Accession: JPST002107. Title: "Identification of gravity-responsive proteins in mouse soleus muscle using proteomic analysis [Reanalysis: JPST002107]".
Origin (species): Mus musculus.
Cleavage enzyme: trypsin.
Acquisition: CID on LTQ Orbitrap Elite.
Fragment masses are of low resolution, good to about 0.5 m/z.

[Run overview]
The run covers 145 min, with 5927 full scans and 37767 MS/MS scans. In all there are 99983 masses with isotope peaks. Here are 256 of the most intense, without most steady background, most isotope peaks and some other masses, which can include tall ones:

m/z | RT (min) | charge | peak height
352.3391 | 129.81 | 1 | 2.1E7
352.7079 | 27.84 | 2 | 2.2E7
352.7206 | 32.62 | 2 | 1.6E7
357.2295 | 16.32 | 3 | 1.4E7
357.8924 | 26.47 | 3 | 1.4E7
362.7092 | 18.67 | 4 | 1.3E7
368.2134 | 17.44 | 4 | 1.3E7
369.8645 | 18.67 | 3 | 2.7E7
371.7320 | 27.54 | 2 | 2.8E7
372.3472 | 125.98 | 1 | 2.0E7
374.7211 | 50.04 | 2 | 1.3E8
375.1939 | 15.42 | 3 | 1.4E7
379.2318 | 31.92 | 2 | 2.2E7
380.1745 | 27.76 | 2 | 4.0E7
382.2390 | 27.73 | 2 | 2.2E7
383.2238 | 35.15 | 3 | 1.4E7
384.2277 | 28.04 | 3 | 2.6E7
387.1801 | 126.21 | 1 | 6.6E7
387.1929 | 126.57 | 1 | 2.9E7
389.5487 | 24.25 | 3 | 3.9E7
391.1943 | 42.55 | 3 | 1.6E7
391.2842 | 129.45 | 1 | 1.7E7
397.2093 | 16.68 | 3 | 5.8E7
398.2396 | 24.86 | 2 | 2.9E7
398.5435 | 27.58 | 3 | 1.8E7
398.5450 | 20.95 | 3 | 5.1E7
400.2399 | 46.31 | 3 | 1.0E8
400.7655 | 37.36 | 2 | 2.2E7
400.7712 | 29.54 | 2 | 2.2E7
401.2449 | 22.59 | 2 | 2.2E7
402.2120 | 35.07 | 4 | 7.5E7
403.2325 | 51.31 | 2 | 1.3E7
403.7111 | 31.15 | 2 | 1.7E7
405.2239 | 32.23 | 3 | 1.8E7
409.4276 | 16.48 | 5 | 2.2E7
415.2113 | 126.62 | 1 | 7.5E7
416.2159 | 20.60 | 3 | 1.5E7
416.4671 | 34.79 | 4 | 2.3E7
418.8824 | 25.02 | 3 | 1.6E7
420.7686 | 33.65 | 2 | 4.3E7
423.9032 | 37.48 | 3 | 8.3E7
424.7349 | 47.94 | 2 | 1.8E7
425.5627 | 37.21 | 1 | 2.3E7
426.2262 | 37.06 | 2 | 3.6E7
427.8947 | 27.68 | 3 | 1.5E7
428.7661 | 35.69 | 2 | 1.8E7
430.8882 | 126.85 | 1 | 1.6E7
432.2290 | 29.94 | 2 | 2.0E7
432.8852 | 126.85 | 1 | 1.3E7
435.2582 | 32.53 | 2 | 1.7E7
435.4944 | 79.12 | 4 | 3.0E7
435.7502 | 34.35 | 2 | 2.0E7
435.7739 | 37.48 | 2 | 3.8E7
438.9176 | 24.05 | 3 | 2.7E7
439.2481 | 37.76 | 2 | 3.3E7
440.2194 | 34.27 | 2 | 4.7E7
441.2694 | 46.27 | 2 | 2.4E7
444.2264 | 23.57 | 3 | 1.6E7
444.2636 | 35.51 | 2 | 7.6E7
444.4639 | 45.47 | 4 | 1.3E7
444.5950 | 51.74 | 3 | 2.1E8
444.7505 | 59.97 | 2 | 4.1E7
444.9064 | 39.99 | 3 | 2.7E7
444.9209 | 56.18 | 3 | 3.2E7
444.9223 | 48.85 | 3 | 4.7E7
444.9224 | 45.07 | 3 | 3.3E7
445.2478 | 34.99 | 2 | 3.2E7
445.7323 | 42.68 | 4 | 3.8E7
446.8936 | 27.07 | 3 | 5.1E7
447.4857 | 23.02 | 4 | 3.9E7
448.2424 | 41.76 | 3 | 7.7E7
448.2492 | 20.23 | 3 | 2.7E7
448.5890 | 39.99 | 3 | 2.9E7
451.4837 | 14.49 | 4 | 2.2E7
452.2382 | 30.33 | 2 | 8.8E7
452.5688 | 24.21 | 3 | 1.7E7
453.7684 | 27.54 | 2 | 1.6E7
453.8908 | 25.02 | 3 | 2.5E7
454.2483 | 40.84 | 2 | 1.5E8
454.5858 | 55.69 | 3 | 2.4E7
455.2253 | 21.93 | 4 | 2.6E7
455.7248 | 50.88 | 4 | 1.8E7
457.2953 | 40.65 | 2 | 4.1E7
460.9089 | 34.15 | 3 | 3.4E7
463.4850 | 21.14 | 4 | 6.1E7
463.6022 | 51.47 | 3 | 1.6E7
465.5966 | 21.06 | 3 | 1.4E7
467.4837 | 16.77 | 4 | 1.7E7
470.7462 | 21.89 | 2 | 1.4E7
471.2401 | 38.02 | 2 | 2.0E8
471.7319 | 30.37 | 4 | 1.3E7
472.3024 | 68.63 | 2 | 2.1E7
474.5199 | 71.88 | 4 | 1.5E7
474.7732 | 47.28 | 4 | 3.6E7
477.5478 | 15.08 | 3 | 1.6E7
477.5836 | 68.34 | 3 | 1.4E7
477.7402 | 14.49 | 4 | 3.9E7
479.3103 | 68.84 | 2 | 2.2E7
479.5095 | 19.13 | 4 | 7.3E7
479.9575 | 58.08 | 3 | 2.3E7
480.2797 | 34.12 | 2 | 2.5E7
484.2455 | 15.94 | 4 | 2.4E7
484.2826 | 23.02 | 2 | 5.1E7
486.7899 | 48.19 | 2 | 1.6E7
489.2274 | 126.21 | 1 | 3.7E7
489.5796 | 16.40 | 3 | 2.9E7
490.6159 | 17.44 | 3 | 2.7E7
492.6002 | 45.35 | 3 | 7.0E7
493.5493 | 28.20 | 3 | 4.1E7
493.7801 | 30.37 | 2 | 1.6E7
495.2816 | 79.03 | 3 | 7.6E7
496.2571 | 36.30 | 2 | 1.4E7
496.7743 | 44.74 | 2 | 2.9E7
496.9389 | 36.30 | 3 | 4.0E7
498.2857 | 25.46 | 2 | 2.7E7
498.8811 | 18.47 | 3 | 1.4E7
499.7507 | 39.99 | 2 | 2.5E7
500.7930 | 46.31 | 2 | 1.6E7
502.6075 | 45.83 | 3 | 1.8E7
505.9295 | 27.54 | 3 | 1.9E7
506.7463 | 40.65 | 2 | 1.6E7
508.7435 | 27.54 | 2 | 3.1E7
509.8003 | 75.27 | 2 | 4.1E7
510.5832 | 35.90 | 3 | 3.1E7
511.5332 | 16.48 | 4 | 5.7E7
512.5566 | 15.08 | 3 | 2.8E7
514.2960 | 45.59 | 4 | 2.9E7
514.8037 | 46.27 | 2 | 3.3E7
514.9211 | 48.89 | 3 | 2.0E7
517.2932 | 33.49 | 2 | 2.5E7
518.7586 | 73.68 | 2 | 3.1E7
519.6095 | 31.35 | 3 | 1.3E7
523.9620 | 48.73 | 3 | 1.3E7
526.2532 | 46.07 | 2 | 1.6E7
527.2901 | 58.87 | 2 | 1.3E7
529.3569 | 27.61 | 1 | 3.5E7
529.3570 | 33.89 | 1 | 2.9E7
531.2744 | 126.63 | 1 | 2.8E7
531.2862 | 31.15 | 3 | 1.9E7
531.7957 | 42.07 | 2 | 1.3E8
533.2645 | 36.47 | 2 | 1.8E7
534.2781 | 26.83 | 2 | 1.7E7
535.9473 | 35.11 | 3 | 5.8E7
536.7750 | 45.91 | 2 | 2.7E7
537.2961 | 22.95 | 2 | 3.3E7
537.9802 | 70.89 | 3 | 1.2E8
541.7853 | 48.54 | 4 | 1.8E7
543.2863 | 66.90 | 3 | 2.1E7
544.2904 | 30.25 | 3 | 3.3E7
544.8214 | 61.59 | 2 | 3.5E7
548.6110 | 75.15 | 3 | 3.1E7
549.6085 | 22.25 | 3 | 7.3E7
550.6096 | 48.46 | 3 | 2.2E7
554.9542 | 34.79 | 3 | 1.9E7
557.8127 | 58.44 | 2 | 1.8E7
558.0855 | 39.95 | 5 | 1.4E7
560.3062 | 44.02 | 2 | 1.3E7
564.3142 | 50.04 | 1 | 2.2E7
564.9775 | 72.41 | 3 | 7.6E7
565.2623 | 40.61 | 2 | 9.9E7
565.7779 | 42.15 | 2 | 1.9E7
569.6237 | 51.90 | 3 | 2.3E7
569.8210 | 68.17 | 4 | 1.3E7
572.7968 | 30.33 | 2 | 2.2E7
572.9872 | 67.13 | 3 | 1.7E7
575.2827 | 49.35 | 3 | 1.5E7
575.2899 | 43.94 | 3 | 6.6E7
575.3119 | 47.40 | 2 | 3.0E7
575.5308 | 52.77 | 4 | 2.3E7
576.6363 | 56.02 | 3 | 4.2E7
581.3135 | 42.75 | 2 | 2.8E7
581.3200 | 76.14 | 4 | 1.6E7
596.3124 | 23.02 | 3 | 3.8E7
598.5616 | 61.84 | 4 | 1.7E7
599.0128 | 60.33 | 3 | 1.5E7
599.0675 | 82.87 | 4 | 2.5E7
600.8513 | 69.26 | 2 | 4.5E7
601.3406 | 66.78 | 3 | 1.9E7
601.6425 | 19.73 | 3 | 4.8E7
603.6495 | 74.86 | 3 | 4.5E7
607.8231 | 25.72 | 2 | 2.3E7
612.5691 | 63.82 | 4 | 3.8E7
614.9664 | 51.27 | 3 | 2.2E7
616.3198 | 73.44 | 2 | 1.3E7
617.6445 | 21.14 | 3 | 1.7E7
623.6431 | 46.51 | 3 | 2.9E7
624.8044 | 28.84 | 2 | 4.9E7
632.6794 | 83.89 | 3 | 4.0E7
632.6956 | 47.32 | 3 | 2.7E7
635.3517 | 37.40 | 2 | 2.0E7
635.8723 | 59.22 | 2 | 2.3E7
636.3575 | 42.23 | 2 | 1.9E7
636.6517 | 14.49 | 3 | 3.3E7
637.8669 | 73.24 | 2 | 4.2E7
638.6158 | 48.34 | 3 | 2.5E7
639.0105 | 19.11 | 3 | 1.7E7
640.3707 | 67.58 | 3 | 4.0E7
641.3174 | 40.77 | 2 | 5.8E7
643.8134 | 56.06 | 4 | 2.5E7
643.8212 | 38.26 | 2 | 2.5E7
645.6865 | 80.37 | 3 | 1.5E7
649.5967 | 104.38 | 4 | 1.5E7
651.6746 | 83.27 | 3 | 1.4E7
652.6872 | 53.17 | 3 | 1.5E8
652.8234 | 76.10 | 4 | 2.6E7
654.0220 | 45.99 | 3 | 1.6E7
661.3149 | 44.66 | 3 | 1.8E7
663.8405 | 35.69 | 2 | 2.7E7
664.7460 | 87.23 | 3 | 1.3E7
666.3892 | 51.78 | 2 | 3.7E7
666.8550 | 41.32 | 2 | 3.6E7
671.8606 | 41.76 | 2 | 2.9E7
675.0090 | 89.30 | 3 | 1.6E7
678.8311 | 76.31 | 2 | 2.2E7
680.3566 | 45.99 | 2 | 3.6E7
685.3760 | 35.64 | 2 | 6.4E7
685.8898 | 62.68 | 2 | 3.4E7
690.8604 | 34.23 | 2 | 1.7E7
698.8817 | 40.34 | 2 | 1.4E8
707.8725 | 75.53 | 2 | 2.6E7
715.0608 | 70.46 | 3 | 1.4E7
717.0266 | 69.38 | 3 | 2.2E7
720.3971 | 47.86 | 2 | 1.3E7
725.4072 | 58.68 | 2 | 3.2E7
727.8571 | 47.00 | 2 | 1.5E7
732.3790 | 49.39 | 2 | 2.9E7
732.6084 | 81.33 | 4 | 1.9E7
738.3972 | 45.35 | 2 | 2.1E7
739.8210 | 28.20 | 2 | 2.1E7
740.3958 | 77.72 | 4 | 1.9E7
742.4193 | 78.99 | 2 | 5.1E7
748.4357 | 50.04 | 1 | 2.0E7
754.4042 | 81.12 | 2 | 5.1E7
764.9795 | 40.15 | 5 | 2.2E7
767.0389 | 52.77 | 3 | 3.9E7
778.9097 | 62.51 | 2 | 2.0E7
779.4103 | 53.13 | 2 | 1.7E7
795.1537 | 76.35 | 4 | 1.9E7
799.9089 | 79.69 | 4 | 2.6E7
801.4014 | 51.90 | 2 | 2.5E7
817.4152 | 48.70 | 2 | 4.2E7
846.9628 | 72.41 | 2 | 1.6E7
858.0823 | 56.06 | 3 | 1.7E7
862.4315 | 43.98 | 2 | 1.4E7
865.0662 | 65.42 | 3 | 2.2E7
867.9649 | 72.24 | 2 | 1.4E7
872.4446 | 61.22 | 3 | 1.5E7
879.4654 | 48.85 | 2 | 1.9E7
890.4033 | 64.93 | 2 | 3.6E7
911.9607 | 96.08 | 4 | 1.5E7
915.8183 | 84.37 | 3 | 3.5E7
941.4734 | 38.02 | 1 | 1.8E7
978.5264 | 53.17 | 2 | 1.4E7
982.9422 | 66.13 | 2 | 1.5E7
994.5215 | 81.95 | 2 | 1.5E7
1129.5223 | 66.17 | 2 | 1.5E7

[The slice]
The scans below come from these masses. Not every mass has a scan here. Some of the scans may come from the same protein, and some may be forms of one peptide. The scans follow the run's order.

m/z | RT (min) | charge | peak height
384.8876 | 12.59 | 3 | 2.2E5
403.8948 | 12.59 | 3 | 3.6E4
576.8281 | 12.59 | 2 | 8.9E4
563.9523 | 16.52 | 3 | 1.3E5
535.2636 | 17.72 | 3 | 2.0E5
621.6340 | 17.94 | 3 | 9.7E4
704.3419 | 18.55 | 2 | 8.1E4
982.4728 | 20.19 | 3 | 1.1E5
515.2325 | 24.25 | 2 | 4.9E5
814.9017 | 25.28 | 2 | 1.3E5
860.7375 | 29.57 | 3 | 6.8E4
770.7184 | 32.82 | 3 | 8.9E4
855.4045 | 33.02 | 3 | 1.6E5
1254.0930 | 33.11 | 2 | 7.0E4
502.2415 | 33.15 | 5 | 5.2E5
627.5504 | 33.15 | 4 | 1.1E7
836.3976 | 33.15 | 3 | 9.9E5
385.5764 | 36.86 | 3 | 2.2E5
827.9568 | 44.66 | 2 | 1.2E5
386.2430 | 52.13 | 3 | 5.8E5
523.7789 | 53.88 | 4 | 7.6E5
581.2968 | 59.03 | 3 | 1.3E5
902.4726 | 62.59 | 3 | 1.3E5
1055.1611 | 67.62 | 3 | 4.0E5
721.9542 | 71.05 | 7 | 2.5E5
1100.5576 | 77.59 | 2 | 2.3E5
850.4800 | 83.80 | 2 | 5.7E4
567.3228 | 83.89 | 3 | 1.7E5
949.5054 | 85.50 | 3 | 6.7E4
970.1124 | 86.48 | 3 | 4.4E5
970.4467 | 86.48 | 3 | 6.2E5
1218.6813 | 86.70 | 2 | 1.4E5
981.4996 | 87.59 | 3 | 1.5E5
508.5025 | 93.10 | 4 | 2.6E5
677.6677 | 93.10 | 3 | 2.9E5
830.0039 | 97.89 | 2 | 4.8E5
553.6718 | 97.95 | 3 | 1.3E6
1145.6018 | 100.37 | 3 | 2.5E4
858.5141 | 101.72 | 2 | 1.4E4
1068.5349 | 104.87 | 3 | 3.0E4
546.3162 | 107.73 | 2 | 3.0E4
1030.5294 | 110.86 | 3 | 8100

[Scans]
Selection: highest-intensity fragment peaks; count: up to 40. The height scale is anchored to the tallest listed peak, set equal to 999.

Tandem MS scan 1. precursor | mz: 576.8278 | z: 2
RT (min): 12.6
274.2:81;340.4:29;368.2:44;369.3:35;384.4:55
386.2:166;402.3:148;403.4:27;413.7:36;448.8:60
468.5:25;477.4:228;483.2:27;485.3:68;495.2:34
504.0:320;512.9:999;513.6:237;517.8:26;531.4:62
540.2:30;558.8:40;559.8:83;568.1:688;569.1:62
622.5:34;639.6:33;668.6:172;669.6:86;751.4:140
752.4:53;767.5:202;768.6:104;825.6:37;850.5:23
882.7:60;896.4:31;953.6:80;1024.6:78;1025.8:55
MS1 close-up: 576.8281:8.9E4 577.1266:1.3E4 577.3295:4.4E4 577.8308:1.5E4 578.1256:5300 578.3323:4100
Suggested sequence: KAADVHEVRK (high, 99%)
Assigned peaks:
y3 402.3
y4 531.4
y6 767.5
y8 953.6
y8^2 477.4
y9 1024.6
y9^2 512.9
b4 386.2
b5 485.3
b6 622.5
b7 751.4
b8 850.5
b4-H2O 368.2
b9^2 or y9-H2O^2 504.0
precursor-H2O^2 568.1
y3+i 403.4
b7+i 752.4
y6+i 768.6

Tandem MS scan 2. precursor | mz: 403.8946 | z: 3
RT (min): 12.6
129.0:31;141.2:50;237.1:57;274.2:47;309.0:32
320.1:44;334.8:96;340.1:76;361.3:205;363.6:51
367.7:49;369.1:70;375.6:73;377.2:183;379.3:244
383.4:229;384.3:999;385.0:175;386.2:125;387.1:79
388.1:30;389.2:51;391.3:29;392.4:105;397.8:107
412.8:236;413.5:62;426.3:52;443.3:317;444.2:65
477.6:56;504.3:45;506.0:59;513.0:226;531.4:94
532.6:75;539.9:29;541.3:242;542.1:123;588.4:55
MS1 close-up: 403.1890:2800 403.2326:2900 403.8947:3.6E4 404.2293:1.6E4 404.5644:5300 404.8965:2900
Suggested sequence: KAAD[+57.0215]VHEVRK (very low, 25%); else [+57.0215]-KAADVHEVRK (very low, 20%); else KAADVH[+57.0215]EVRK (very low, 15%); else K[+57.0215]AADVHEVRK (very low, 5%); else anything else (very low, 35%)
Assigned peaks, assuming the first:
y4 531.4
y5^2 334.8
y8^2 506.0
y9^2 541.3
y9^3 361.3
b4 443.3
b4-NH3 426.3
y6^2 or y3-H2O 384.3
b4+i 444.2

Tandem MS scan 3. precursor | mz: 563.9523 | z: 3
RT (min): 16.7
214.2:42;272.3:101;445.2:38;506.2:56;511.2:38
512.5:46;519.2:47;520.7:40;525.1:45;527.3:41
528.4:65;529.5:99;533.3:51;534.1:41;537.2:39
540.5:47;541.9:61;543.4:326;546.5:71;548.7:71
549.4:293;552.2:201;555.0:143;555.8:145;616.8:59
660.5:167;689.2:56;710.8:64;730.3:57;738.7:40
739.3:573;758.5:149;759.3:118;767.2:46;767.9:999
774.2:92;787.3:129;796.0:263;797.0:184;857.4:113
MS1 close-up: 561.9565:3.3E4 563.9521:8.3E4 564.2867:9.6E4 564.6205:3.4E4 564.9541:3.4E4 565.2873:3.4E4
Suggested sequence: [+57.0215]-VGGTSDVEVNEKKDR (very low, 15%); else VGGTSD[+57.0215]VEVNEKKDR (very low, 10%); else VGGTSDVE[+57.0215]VNEKKDR (very low, 10%); else VGGTSDVEVNE[+57.0215]KKDR (very low, 10%); else anything else (low, 55%)
Assigned peaks, assuming the first:
y4 546.5
y13^2 739.3
y14^2 767.9
b2 214.2
y2-H2O 272.3
y4-H2O 528.4
b14^2 or y14-H2O^2 758.5

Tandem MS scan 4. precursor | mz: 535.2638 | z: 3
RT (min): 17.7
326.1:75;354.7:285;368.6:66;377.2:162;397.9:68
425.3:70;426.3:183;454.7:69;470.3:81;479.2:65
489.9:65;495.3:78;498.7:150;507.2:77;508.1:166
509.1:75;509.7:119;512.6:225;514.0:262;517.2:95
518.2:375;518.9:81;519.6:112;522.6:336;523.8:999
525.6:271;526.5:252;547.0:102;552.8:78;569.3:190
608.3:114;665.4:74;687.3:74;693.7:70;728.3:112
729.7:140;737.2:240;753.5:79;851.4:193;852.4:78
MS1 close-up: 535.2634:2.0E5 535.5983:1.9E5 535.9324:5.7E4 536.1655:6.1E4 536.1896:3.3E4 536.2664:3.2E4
Suggested sequence: [+57.0215]-KVLGNPSNEEM[+15.9949]NAK (low, 55%); else K[+57.0215]VLGNPSNEEM[+15.9949]NAK (very low, 15%); else anything else (very low, 30%)
Assigned peaks, assuming the first:
y4 479.2
y5 608.3
y6 737.2
y7 851.4
y7^2 426.3
y9^2 518.2
b5 569.3
b7 753.5
b7^2 377.2
b9^2 498.7
b13^2 729.7
b8-H2O^2 425.3
b9-H2O^2 489.9
y7+i 852.4

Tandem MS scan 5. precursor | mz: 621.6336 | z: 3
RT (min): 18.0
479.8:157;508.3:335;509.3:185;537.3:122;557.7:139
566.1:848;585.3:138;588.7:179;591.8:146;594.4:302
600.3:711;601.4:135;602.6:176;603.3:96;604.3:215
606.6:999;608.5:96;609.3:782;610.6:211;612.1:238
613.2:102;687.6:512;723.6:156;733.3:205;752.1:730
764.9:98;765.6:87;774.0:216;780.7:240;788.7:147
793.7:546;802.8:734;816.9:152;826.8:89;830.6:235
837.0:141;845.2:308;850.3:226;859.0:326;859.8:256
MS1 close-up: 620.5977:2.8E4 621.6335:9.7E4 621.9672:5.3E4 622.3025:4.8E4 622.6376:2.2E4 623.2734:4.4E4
Suggested sequence: [+57.0215]-RGETSGRVDDNEETIK (very low, 35%); else RGETSGRVD[+57.0215]DNEETIK (very low, 10%); else RGE[+57.0215]TSGRVDDNEETIK (very low, 10%); else RGETSGRVDD[+57.0215]NEETIK (very low, 10%); else anything else (very low, 35%)
Assigned peaks, assuming the first:
y6 733.3
b9^2 508.3
b10^2 566.1
b12^2 687.6
b13^2 752.1
b14^2 802.8
b15^2 859.0

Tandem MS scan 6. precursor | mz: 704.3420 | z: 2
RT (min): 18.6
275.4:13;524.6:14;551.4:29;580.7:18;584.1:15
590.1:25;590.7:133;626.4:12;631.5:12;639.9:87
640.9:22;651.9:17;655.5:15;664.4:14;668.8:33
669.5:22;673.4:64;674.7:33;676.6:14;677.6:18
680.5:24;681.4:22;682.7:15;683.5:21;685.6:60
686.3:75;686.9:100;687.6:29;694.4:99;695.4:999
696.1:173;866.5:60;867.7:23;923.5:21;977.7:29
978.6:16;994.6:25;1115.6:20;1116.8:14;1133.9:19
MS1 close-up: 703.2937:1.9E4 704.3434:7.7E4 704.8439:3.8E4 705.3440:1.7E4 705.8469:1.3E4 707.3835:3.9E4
Suggested sequence: EVK[+57.0215]QGEEFEQK (medium, 65%); else anything else (very low, 35%)
Assigned peaks:
y4 551.4
y5 680.5
y7 866.5
y8 994.6
y9^2 590.7
y10^2 639.9
y8-NH3 977.7
b9-H2O 1115.6
precursor-H2O^2 695.4
y7+i 867.7
y8-NH3+i 978.6

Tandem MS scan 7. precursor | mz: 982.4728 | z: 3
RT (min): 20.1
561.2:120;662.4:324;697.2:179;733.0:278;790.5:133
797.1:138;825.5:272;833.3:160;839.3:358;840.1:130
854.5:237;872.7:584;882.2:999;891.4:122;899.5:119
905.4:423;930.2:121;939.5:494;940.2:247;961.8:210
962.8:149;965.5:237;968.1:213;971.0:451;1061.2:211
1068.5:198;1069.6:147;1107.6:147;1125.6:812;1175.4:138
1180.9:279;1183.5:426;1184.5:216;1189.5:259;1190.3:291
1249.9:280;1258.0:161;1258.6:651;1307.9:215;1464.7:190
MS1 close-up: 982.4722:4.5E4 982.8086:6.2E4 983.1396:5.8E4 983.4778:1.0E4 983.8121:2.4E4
Suggested sequence: KPRPTRAEGSDVANAVLDGADC[+57.0215]IM[+15.9949]LSGE (low, 60%); else anything else (low, 40%)
Assigned peaks:
y10 1068.5
y11 1183.5
b17^2 882.2
b18^2 939.5
b19^2 968.1
b21^2 1061.2
b7-NH3 790.5
a9 965.5
y7 or b16^2 825.5
y10+i 1069.6
y11+i 1184.5

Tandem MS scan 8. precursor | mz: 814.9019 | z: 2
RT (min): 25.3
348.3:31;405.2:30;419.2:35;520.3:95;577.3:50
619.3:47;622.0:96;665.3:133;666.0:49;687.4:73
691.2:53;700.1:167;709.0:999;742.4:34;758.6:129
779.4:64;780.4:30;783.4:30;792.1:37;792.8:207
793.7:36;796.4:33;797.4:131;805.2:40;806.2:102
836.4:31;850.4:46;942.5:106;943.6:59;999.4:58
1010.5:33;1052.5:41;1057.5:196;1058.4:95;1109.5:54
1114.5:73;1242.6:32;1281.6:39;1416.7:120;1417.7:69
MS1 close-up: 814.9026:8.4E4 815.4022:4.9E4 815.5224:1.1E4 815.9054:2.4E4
Suggested sequence: IVSSK[+57.0215]DYC[+57.0215]VTANSK (low, 55%); else IVSSKD[+57.0215]YC[+57.0215]VTANSK (very low, 20%); else anything else (very low, 25%)
Assigned peaks, assuming the first:
y3 348.3
y4 419.2
y5 520.3
y6 619.3
y7 779.4
y8 942.5
y9 1057.5
y10 1242.6
y10^2 622.0
y11^2 665.3
y12 1416.7
y12^2 709.0
y13^2 758.6
b6 687.4
b7 850.4
b8 1010.5
b9 1109.5
b11 1281.6
y12-H2O^2 700.1
precursor-H2O^2 806.2
y7+i 780.4
y8+i 943.6
y9+i 1058.4
y12+i 1417.7

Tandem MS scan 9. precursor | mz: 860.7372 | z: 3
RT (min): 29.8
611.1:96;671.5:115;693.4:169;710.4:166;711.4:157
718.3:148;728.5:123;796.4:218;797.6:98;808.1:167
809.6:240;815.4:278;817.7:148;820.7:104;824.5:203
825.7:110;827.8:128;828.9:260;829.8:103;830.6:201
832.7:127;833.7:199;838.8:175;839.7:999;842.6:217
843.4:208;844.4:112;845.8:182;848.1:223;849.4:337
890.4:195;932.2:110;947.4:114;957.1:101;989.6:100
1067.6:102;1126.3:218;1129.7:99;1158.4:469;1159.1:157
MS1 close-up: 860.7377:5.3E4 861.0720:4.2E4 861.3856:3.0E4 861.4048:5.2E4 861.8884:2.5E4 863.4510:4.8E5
Suggested sequence: HQGVM[+15.9949]VGM[+57.0215]GQKDSYVGDEAQSKR (very low, 15%); else HQGVM[+15.9949]VGMGQK[+57.0215]DSYVGDEAQSKR (very low, 15%); else HQGVM[+15.9949]VGMGQKD[+57.0215]SYVGDEAQSKR (very low, 5%); else anything else (medium, 65%)
Assigned peaks, assuming the first:
y6 718.3
y8 890.4
y9 989.6
y17^2 957.1
y20^2 1129.7
y21^2 1158.4
b14^2 796.4
b15^2 845.8
b17^2 932.2
b12^2 or y18^3 671.5
y7-H2O or y22^3 815.4

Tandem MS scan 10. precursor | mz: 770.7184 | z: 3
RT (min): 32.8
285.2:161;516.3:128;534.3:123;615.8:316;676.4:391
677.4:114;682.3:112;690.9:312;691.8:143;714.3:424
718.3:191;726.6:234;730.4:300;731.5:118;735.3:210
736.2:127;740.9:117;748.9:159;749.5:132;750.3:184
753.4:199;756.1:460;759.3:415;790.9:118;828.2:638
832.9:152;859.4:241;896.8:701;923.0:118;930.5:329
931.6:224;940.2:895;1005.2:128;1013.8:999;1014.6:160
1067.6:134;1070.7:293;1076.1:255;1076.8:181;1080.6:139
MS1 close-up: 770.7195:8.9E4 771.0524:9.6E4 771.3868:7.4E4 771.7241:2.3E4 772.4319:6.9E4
Suggested sequence: [+57.0215]-LNFSHGTHEYHAETIKNVR (medium, 80%); else anything else (very low, 20%)
Assigned peaks:
y4 516.3
y6 730.4
y7 859.4
y8 930.5
y9 1067.6
y9^2 534.3
y10^2 615.8
y12^2 748.9
y14^2 828.2
y15^2 896.8
y16^2 940.2
y17^2 1013.8
y17^3 676.4
y18^2 1070.7
y18^3 714.3
b2 285.2
b9 1080.6
b11^2 690.9
b12^2 726.6
y6+i 731.5
y8+i 931.6

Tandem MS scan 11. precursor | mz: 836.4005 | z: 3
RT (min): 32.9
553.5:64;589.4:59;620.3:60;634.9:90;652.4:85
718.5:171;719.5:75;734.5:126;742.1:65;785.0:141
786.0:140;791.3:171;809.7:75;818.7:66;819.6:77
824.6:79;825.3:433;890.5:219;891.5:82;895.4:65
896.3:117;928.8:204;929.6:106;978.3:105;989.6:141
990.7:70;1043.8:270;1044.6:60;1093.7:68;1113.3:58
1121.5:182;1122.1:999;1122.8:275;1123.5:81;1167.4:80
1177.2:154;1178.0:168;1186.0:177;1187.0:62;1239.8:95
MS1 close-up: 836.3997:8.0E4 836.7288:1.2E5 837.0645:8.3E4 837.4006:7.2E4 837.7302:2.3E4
Suggested sequence: HQGVMVGMGQKDSYVGDEAQSKR (high, 99%)
Assigned peaks:
y5 589.4
y6 718.5
y8 890.5
y9 989.6
y11 1239.8
y11^2 620.3
y13^2 742.1
y17^2 928.8
y18^2 978.3
y19^2 1043.8
y21^2 1121.5
y22^2 1186.0
b6 652.4
b12^2 634.9
b15^2 809.7
b17^2 895.4
b22^2 1167.4
y6+i 719.5
y8+i 891.5
y9+i 990.7

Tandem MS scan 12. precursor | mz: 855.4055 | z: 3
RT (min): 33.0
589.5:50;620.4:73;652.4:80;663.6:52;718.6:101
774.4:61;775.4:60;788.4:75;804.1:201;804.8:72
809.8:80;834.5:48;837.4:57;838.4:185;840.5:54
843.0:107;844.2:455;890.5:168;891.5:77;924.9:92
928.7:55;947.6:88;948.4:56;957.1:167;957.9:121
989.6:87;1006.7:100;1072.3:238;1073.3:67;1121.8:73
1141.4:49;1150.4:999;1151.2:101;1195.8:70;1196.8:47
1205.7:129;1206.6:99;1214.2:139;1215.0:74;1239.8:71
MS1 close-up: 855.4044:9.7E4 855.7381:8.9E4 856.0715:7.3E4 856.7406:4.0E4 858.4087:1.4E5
Suggested sequence: no reliable match

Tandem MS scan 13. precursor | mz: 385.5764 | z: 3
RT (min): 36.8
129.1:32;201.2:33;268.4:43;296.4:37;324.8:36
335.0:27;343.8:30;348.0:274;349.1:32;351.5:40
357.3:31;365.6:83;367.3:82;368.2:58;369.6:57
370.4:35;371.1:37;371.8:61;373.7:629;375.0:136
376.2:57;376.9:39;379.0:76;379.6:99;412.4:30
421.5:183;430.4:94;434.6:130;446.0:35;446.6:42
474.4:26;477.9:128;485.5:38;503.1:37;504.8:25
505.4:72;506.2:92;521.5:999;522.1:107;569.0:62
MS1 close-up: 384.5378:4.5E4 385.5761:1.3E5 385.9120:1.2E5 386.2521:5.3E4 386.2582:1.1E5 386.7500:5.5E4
Suggested sequence: IAK[+57.0215]PVSLLEK (very low, 15%); else IAKPVSLLE[+57.0215]K (very low, 15%); else [+57.0215]-IAKPVSLLEK (very low, 5%); else anything else (medium, 65%)
Assigned peaks, assuming the first:
y9^2 521.5
y9^3 348.0
b9^2 504.8
b7-H2O^2 375.0
precursor-H2O^3 379.6

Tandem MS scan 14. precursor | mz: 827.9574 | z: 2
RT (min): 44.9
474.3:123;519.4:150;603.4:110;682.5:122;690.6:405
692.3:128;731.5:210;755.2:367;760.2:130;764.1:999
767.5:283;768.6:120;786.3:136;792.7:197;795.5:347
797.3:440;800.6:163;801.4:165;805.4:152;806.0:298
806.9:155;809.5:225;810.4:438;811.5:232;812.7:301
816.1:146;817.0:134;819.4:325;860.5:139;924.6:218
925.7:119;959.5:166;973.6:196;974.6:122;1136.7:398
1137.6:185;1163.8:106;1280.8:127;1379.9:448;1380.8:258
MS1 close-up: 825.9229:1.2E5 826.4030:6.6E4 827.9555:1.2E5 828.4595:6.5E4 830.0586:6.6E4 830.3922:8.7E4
Suggested sequence: KFSGVYLEKEVVEK (high, 99%)
Assigned peaks:
y4 474.3
y5 603.4
y6 731.5
y7 860.5
y8 973.6
y9 1136.7
y12 1379.9
y13^2 764.1
b5 519.4
b6 682.5
b7 795.5
b8 924.6
b11 1280.8
a7 767.5
y12^2 or b12^2 690.6
b13^2 or y13-H2O^2 755.2
precursor-H2O^2 819.4
b8+i 925.7
y8+i 974.6
y9+i 1137.6
y12+i 1380.8

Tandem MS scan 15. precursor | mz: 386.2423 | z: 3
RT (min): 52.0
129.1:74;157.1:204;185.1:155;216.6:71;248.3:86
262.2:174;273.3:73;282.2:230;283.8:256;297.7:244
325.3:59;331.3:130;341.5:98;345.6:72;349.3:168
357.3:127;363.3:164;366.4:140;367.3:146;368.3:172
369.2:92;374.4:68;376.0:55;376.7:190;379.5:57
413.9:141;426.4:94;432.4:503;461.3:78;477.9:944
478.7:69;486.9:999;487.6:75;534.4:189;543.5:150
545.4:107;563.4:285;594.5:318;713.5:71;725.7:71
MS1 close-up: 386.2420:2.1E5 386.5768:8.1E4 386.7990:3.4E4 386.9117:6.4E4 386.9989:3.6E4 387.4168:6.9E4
Suggested sequence: ALKIPAMTIAK (high, 99%)
Assigned peaks:
y3 331.3
y4 432.4
y5 563.4
y5^2 282.2
y7^2 366.4
y9^2 486.9
y9^3 325.3
y10^2 543.5
b2 185.1
b4 426.4
b5^2 262.2
b6 594.5
b6^2 297.7
b7 725.7
b7^2 363.3
y5-H2O 545.4
y5-H2O^2 273.3
y7-H2O 713.5
y9-H2O^2 477.9
y10-H2O^2 534.4
b9-H2O^2 461.3
a2 or b3^2 157.1
b8^2 or y8-H2O^2 413.9

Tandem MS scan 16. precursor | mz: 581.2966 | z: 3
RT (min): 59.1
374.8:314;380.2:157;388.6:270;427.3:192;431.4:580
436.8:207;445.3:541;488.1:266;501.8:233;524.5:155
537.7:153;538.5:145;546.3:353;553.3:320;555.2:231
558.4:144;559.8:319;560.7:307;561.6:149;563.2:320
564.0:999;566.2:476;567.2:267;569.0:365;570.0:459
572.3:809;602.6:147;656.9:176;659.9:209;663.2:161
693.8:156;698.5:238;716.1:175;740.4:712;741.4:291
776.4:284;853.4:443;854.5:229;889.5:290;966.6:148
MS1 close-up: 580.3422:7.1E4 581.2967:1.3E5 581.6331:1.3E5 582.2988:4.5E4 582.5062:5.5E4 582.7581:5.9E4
Suggested sequence: [+57.0215]-TEEEDDLIHTKAKR (very low, 35%); else anything else (medium, 65%)
Assigned peaks:
y6 740.4
y7 853.4
y7^2 427.3
y8 966.6
b4 546.3
b6 776.4
b7 889.5
b7^2 445.3
b8^2 501.8
y6+i 741.4
y7+i 854.5

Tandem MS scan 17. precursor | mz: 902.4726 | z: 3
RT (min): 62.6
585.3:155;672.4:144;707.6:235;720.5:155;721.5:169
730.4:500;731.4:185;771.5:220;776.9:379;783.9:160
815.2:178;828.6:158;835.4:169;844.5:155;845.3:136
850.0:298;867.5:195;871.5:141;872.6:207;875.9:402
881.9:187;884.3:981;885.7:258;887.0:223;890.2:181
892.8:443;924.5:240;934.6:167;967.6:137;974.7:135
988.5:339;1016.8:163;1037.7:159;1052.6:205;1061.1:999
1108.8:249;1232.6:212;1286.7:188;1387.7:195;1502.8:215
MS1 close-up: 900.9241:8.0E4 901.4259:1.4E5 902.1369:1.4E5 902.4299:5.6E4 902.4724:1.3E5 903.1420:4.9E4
Suggested sequence: ALDLDPSK[+58.0055]TNVSGGAIALGHPLGGSGSR (very low, 30%); else anything else (medium, 70%)
Assigned peaks:
y8 730.4
y9 867.5
y10 924.5
y11 1037.7
y12 1108.8
b14^2 707.6
b20^2 988.5
b17^2 or y26-H2O^3 835.4
y8+i 731.4

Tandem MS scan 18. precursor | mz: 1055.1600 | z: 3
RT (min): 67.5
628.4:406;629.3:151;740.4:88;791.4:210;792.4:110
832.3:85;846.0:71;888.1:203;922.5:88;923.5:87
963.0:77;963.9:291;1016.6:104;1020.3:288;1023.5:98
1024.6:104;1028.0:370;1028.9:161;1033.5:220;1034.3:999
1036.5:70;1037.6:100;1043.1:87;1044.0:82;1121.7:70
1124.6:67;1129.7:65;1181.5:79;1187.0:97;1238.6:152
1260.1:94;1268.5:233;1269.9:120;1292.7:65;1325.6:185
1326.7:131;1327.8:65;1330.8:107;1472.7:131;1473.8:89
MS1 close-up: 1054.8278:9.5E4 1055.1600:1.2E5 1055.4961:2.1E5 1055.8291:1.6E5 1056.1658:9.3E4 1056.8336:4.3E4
Suggested sequence: C[+57.0215]DIDIRKDLYAN[+0.9840]NVM[+15.9949]SGGTTMYPGIADR (very low, 35%); else C[+57.0215]DIDIRKDLYANN[+0.9840]VM[+15.9949]SGGTTMYPGIADR (very low, 25%); else C[+57.0215]DIDIRKDLYANNVM[+15.9949]SGGTTMYPGIADR with an M+1 precursor (very low, 20%); else anything else (very low, 20%)
Assigned peaks, assuming the first:
y6 628.4
y7 791.4
y8 922.5
y9 1023.5
y10 1124.6
y11 1181.5
y12 1238.6
y13 1325.6
y14 1472.7
y24^2 1330.8
b8 1016.6
b9 1129.7
b10 1292.7
b18^2 1020.3
b20^2 1121.7
b21^2 1187.0
b22^2 1268.5
b22^3 846.0
b16^2 or y26^3 963.9
y6+i 629.3
y7+i 792.4
y13+i 1326.7
y14+i 1473.8

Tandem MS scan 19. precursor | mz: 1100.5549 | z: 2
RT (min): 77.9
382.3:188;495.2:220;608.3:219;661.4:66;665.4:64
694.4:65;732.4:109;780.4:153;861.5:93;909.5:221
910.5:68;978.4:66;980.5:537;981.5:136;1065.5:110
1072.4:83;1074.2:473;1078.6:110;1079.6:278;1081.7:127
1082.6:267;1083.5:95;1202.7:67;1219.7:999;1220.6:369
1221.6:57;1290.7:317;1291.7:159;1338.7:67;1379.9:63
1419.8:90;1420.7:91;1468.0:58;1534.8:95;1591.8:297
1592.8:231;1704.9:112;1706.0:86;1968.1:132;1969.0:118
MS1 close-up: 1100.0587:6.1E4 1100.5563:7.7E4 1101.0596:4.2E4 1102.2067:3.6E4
Suggested sequence: unassigned

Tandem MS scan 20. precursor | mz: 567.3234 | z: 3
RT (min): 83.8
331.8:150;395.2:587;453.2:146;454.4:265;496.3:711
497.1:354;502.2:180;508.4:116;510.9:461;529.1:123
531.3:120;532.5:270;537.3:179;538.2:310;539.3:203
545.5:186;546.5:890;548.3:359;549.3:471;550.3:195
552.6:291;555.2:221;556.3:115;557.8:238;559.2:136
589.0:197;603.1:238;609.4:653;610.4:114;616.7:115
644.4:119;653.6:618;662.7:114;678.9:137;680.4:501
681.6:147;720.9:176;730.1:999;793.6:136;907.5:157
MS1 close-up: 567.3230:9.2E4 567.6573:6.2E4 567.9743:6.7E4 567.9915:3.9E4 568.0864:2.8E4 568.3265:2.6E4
Suggested sequence: LQGKLGYFLALTGYR (high, 99%)
Assigned peaks:
y3 395.2
y4 496.3
y5 609.4
y6 680.4
y7 793.6
y9^2 552.6
y13^2 730.1
b8 907.5
b8^2 454.4
b9^2 510.9
b10^2 546.5
b11^2 603.1
b12^2 653.6
y5+i 610.4
y6+i 681.6

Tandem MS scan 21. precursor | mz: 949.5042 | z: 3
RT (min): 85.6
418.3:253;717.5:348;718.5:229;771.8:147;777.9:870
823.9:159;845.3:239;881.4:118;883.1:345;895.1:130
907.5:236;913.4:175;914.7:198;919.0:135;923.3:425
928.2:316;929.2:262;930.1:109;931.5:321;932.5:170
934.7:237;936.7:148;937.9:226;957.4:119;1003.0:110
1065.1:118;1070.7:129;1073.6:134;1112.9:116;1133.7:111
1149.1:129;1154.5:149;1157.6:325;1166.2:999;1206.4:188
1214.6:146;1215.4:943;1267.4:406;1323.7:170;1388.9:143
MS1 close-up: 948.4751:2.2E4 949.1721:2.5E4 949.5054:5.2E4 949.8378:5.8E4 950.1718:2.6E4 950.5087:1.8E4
Suggested sequence: SLLSDPTYRELIEQ[+0.9840]LQNKPSDLGTK (very low, 35%); else SLLSDPTYRELIEQLQN[+0.9840]KPSDLGTK (very low, 30%); else SLLSDPTYRELIEQLQNKPSDLGTK with an M+1 precursor (very low, 10%); else SLLSDPTYRELIEQLQ[+0.9840]NKPSDLGTK (very low, 10%); else anything else (very low, 15%)
Assigned peaks, assuming the first:
y4 418.3
y7 717.5
y16^2 907.5
y20^2 1166.2
y20^3 777.9
y22^2 1267.4
y23^2 1323.7
y23^3 883.1
b12 1388.9
b14^2 823.9
b20^2 1157.6
b21^2 1215.4
y22^3 or y8 845.3
b20-NH3^2 or b20-H2O^2 1149.1

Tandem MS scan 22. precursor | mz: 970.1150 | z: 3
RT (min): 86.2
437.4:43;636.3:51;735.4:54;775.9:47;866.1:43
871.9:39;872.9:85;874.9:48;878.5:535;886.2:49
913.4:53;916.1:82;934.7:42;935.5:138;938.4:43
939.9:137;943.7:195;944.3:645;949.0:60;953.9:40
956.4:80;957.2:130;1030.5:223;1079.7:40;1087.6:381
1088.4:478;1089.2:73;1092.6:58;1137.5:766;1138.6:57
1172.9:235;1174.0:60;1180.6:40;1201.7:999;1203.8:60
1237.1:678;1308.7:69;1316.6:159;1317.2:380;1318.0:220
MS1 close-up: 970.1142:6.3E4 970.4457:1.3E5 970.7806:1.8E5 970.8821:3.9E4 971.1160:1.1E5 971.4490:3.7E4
Suggested sequence: YLC[+57.0215]AGAVDFYNNLENFNVDKEAGER (fairly high, 90%)
Assigned peaks:
y15^2 874.9
y16^2 956.4
y18^2 1087.6
y20^2 1172.9
y23^2 1316.6
y23^3 878.5
y24^3 916.1
b3 437.4
b6 636.3
b7 735.4
b15^2 872.9
y15-H2O^2 866.1

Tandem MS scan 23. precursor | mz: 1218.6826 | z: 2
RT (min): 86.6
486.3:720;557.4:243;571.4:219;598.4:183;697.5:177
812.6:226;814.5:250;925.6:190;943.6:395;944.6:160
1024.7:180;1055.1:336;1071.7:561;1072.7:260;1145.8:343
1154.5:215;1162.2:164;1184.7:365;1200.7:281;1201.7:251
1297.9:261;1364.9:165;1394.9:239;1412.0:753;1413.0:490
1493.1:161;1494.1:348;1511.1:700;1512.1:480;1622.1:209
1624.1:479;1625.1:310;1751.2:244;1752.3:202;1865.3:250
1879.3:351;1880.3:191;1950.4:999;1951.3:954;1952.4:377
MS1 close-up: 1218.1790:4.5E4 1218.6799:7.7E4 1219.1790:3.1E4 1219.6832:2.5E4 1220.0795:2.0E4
Suggested sequence: [+43.0058]-ATLKDQLIVNLLKEEQAPQNK (medium, 70%); else ATLK[+43.0058]DQLIVNLLKEEQAPQNK (very low, 10%); else anything else (very low, 20%)
Assigned peaks, assuming the first:
y4 486.3
y5 557.4
y7 814.5
y8 943.6
y9 1071.7
y10 1184.7
y11 1297.9
y12 1412.0
y13 1511.1
y14 1624.1
y14^2 812.6
y16 1865.3
b13 1494.1
b18^2 1024.7
b20^2 1145.8
y8-H2O 925.6
y12-NH3 1394.9
y12-H2O^2 697.5
y8+i 944.6
y9+i 1072.7
y12+i 1413.0
y13+i 1512.1
y14+i 1625.1

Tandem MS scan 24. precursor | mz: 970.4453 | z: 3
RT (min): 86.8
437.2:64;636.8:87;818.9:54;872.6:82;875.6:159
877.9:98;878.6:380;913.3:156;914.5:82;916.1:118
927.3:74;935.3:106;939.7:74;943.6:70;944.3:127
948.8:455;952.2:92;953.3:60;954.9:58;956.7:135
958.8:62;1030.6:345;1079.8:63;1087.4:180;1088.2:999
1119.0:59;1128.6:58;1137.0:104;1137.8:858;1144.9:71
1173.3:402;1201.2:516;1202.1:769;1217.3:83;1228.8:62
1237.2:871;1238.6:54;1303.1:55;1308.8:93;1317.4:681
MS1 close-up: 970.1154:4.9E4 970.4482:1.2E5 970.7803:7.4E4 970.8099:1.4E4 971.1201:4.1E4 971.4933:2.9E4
Suggested sequence: YLC[+57.0215]AGAVDFYNNLENFN[+0.9840]VDKEAGER (very low, 25%); else YLC[+57.0215]AGAVDFYNN[+0.9840]LENFNVDKEAGER (very low, 20%); else YLC[+57.0215]AGAVDFYN[+0.9840]NLENFNVDKEAGER (very low, 20%); else YLC[+57.0215]AGAVDFYNNLEN[+0.9840]FNVDKEAGER (very low, 20%); else anything else (very low, 15%)
Assigned peaks, assuming the first:
y15^2 875.6
y16^2 956.7
y17^2 1030.6
y18^2 1088.2
y19^2 1137.8
y20^2 1173.3
y21^2 1201.2
y22^2 1237.2
y23^2 1317.4
y23^3 878.6
y24^3 916.1
b3 437.2
y19-H2O^2 1128.6
y23-H2O^3 or b15^2 872.6

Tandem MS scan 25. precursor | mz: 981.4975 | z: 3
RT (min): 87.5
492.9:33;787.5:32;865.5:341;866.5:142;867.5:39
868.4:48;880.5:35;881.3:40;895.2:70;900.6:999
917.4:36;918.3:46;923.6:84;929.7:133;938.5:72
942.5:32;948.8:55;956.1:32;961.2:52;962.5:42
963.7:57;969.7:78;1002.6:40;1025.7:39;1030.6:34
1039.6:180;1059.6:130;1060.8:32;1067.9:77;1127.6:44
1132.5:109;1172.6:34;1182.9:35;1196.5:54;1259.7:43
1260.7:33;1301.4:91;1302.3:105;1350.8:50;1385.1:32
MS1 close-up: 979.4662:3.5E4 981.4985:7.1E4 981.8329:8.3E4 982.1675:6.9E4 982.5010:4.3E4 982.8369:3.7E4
Suggested sequence: VGSPPLEKFN[+0.9840]IWGGSLSLGHPFGATGC[+57.0215]R (low, 55%); else VGSPPLEKFNIWGGSLSLGHPFGATGC[+57.0215]R with an M+1 precursor (very low, 20%); else anything else (very low, 25%)
Assigned peaks, assuming the first:
y8 865.5
y9 1002.6
y10 1059.6
y11 1172.6
y12 1259.7
y16^2 787.5
y17^2 880.5
y21^2 1132.5
y25^3 900.6
y26^3 929.7
b20^2 1039.6
b9-NH3 938.5
b20-H2O^2 1030.6
b27^3 or y26-H2O^3 923.6
y8+i 866.5
y10+i 1060.8
y12+i 1260.7

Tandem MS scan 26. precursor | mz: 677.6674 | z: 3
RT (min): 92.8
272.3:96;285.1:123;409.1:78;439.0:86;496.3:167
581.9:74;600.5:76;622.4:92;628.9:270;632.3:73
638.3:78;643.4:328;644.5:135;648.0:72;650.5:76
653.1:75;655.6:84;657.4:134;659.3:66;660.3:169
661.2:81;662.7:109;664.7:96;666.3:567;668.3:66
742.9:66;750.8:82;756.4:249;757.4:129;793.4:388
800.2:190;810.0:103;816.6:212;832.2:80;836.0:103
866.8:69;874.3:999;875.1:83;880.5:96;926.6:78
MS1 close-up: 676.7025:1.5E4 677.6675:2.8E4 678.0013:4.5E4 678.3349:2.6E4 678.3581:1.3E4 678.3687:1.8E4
Suggested sequence: FHDFLGDSWGILFSHPR (high, 99%)
Assigned peaks:
y2 272.3
y3 409.1
y4 496.3
y5 643.4
y6 756.4
y8 926.6
y10^2 600.5
y11^3 439.0
y13^2 742.9
y14^2 816.6
y15^2 874.3
y16^3 628.9
b2 285.1
b5 660.3
b10^2 581.9
b11^2 638.3
b15^2 880.5
a5 632.3
y5+i 644.5
b5+i 661.2
y6+i 757.4

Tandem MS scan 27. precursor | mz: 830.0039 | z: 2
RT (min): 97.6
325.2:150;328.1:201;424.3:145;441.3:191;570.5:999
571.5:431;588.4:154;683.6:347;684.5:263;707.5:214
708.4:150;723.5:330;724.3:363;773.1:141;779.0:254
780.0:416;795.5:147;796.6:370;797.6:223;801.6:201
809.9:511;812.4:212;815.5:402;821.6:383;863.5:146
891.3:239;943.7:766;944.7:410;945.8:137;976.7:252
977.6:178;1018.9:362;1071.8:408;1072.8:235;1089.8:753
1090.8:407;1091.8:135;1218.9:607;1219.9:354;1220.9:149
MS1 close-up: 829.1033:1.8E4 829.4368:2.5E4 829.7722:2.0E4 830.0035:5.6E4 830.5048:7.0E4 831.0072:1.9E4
Suggested sequence: NVNIFKFIIPNIVK (high, 99%)
Assigned peaks:
y5 570.5
y6 683.6
y7 796.6
y8 943.7
y9 1071.8
y10 1218.9
y12^2 723.5
y13^2 773.1
b4 441.3
b5 588.4
b7 863.5
b8 976.7
b9 1089.8
b12^2 707.5
b4-NH3 424.3
y5+i 571.5
y7+i 797.6
y8+i 944.7
b8+i 977.6
y9+i 1072.8
b9+i 1090.8
y10+i 1219.9

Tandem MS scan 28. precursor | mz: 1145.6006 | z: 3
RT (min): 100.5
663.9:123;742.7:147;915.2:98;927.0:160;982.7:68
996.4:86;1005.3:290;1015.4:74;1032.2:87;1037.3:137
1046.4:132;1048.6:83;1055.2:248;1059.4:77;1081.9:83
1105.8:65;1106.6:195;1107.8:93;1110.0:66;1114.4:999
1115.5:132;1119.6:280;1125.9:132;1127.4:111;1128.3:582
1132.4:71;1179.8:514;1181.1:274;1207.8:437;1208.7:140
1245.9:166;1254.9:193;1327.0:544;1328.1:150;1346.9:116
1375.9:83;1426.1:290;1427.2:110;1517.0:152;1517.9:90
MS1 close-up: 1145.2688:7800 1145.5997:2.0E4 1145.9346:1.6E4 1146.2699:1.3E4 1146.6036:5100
Suggested sequence: SVTLEDGRTFTPGQGNNAYVFPGVALGVIAGGIR with an M+1 precursor (very low, 30%); else SVTLEDGRTFTPGQGNN[+0.9840]AYVFPGVALGVIAGGIR (very low, 20%); else SVTLEDGRTFTPGQGN[+0.9840]NAYVFPGVALGVIAGGIR (very low, 20%); else SVTLEDGRTFTPGQ[+0.9840]GNNAYVFPGVALGVIAGGIR (very low, 10%); else anything else (very low, 20%)
Assigned peaks, assuming the first:
y8 742.7
y10 927.0
y13 1179.8
y14 1327.0
y15 1426.1
y21^2 1037.3
y23^2 1114.4
b10 1106.6
b11 1207.8
b19^2 1005.3
b21^2 1128.3
b24^2 1254.9
b26^2 1346.9
b30^2 1517.0
b19-H2O^2 996.4
b24-H2O^2 1245.9
b11+i 1208.7
y14+i 1328.1
y15+i 1427.2

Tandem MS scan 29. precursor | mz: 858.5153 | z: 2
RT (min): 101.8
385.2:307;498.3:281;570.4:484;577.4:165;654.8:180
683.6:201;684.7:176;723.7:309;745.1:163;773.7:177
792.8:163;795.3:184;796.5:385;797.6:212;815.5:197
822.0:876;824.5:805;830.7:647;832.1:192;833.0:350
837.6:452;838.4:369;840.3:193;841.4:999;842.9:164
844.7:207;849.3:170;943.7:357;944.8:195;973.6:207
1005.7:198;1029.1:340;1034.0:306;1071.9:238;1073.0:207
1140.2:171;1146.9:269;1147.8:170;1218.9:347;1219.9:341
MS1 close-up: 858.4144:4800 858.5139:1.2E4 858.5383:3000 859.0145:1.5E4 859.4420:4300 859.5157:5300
Compared with scan 27, the neutral mass is about 57.02 Da heavier. Shared peaks include that scan's y5, y6, y7, y8, y9, y10 and y12^2. Shifted by that mass: scan 27's b4 to 498.3, b9 to 1146.9.
Suggested sequence: [+57.0215]-NVNIFKFIIPNIVK (medium, 70%); else anything else (very low, 30%)
Assigned peaks:
y5 570.4
y6 683.6
y7 796.5
y8 943.7
y9 1071.9
y10 1218.9
y12^2 723.7
b3 385.2
b4 498.3
b9 1146.9
a8 1005.7
y7+i 797.6
y8+i 944.8
b9+i 1147.8

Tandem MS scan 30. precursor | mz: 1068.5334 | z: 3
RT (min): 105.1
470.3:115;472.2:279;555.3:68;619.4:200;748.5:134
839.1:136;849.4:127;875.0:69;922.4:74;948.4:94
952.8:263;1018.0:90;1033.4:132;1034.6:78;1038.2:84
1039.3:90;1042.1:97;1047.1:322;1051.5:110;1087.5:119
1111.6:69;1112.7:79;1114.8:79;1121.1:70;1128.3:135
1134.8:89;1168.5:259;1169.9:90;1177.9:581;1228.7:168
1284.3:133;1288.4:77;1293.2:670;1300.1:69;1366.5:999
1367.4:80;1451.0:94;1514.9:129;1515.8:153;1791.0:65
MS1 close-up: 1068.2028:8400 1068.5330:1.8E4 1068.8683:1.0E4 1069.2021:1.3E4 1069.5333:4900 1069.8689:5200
Suggested sequence: LAASEAATAISHQAIQILGGMGYVTEM[+15.9949]PAER with an M+1 precursor (low, 40%); else LAASEAATAISHQAIQ[+0.9840]ILGGMGYVTEM[+15.9949]PAER (very low, 20%); else LAASEAATAISHQ[+0.9840]AIQILGGMGYVTEM[+15.9949]PAER (very low, 20%); else anything else (very low, 20%)
Assigned peaks, assuming the first:
y5 619.4
y6 748.5
y7 849.4
y8 948.4
y9 1111.6
y10 1168.5
b17^2 839.1
b20^2 952.8
b21^2 1018.0
b23^2 1128.3
b24^2 1177.9
b30^2 1514.9
y4 or b5 472.2
y26^2 or b27^2 1366.5

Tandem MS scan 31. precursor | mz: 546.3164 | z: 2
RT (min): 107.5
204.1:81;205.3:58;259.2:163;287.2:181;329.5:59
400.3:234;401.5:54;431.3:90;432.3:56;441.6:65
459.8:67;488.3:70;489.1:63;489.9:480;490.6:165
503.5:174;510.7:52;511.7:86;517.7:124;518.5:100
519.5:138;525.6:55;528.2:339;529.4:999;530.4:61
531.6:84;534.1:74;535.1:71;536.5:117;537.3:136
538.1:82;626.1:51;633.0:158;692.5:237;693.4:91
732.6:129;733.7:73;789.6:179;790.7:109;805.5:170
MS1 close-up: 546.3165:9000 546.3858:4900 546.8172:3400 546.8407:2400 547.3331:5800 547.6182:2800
Suggested sequence: [+57.0215]-ILM[+15.9949]GSTLRK (very low, 25%); else anything else (medium, 75%)
Assigned peaks:
y4 517.7
y4^2 259.2
b3 431.3
b4 488.3
b7 789.6
precursor-H2O^2 537.3
b7+i 790.7

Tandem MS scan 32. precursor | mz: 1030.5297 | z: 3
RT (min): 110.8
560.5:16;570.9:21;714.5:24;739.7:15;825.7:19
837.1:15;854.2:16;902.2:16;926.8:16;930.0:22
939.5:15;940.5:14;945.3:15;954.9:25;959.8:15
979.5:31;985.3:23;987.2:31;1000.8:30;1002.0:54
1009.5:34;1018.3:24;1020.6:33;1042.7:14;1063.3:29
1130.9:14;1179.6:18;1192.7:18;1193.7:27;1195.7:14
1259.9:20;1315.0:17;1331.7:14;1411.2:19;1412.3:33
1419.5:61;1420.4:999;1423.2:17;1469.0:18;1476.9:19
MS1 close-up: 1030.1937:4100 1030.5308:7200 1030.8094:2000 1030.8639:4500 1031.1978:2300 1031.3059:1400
Suggested sequence: HIPDEIFLLTAEQIAQEVSEQHLSQGR with an M+1 precursor (medium, 70%); else anything else (very low, 30%)
Assigned peaks:
y8 954.9

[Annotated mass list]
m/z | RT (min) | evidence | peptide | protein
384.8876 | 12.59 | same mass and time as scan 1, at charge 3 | KAADVHEVRK | Pkm
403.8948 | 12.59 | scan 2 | KAAD[+57.0215]VHEVRK (only a guess) | Pkm, if the peptide is right
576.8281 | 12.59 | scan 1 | KAADVHEVRK | Pkm
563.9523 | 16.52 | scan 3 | [+57.0215]-VGGTSDVEVNEKKDR (only a guess) | Hspd1, if the peptide is right
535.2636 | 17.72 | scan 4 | [+57.0215]-KVLGNPSNEEM[+15.9949]NAK (uncertain) | Myl1, if the peptide is right
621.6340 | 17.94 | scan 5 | [+57.0215]-RGETSGRVDDNEETIK (only a guess) | Ak1, if the peptide is right
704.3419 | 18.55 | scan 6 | EVK[+57.0215]QGEEFEQK (uncertain) | Ak1, if the peptide is right
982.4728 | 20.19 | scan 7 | KPRPTRAEGSDVANAVLDGADC[+57.0215]IM[+15.9949]LSGE (uncertain) | Pkm, if the peptide is right
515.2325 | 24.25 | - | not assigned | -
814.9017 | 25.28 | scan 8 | IVSSK[+57.0215]DYC[+57.0215]VTANSK (uncertain) | Ldha, if the peptide is right
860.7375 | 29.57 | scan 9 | HQGVM[+15.9949]VGM[+57.0215]GQKDSYVGDEAQSKR (only a guess) | Acta1 (or a close relative), if the peptide is right
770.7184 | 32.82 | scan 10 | [+57.0215]-LNFSHGTHEYHAETIKNVR (uncertain) | Pkm, if the peptide is right
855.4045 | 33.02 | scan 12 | not assigned | -
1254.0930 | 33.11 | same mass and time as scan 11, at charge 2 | HQGVMVGMGQKDSYVGDEAQSKR | Acta1 (or a close relative)
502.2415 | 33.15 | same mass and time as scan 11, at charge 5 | HQGVMVGMGQKDSYVGDEAQSKR | Acta1 (or a close relative)
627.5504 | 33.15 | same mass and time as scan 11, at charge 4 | HQGVMVGMGQKDSYVGDEAQSKR | Acta1 (or a close relative)
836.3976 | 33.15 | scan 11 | HQGVMVGMGQKDSYVGDEAQSKR | Acta1 (or a close relative)
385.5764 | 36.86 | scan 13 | IAK[+57.0215]PVSLLEK (only a guess) | Bin1, if the peptide is right
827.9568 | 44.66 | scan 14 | KFSGVYLEKEVVEK | Inmt
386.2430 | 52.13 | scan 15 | ALKIPAMTIAK | Hspd1
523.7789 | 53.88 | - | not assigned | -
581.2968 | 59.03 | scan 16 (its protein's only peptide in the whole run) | [+57.0215]-TEEEDDLIHTKAKR (only a guess) | Crlf2, if the peptide is right (rests on one peptide)
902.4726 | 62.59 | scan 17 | ALDLDPSK[+58.0055]TNVSGGAIALGHPLGGSGSR (only a guess) | Acaa2, if the peptide is right
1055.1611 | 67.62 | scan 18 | C[+57.0215]DIDIRKDLYAN[+0.9840]NVM[+15.9949]SGGTTMYPGIADR (modification uncertain) | Acta1
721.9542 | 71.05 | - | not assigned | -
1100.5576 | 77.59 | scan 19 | not assigned | -
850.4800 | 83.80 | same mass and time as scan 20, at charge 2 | LQGKLGYFLALTGYR | Hibch
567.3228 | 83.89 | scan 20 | LQGKLGYFLALTGYR | Hibch
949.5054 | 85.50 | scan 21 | SLLSDPTYRELIEQ[+0.9840]LQNKPSDLGTK (modification uncertain) | Stip1
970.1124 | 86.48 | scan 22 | YLC[+57.0215]AGAVDFYNNLENFNVDKEAGER | Gys1
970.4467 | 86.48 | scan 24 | YLC[+57.0215]AGAVDFYNNLENFN[+0.9840]VDKEAGER (site uncertain) | Gys1
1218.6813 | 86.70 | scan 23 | [+43.0058]-ATLKDQLIVNLLKEEQAPQNK (site uncertain) | Ldha
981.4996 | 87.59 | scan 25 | VGSPPLEKFN[+0.9840]IWGGSLSLGHPFGATGC[+57.0215]R (uncertain) | Hadhb, if the peptide is right
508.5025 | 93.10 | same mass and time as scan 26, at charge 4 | FHDFLGDSWGILFSHPR | Prdx6
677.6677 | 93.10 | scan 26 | FHDFLGDSWGILFSHPR | Prdx6
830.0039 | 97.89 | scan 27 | NVNIFKFIIPNIVK | Ldha
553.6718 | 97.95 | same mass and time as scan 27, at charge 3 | NVNIFKFIIPNIVK | Ldha
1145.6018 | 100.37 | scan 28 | SVTLEDGRTFTPGQGNNAYVFPGVALGVIAGGIR with an M+1 precursor (modification uncertain) | Me3
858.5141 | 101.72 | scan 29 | [+57.0215]-NVNIFKFIIPNIVK (uncertain) | Ldha, if the peptide is right
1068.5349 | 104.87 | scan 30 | LAASEAATAISHQAIQILGGMGYVTEM[+15.9949]PAER with an M+1 precursor (only a guess) | Acads, if the peptide is right
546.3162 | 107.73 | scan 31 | [+57.0215]-ILM[+15.9949]GSTLRK (only a guess) | Prkar1a (or a close relative), if the peptide is right
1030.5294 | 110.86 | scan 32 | HIPDEIFLLTAEQIAQEVSEQHLSQGR with an M+1 precursor (uncertain) | Me3, if the peptide is right

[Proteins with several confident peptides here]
- Scans 11 and 18: 2 peptides of Actin, alpha skeletal muscle (Acta1, P68134). These scans cover residues 42-64 and 287-314 of its 377 residues. 1 of the peptides could also come from a close relative. Scan 9 may belong here too.
- Scans 23 and 27: 2 peptides of L-lactate dehydrogenase A chain (Ldha, P06151). These scans cover residues 2-22 and 113-126 of its 332 residues. Scans 8 and 29 may belong here too.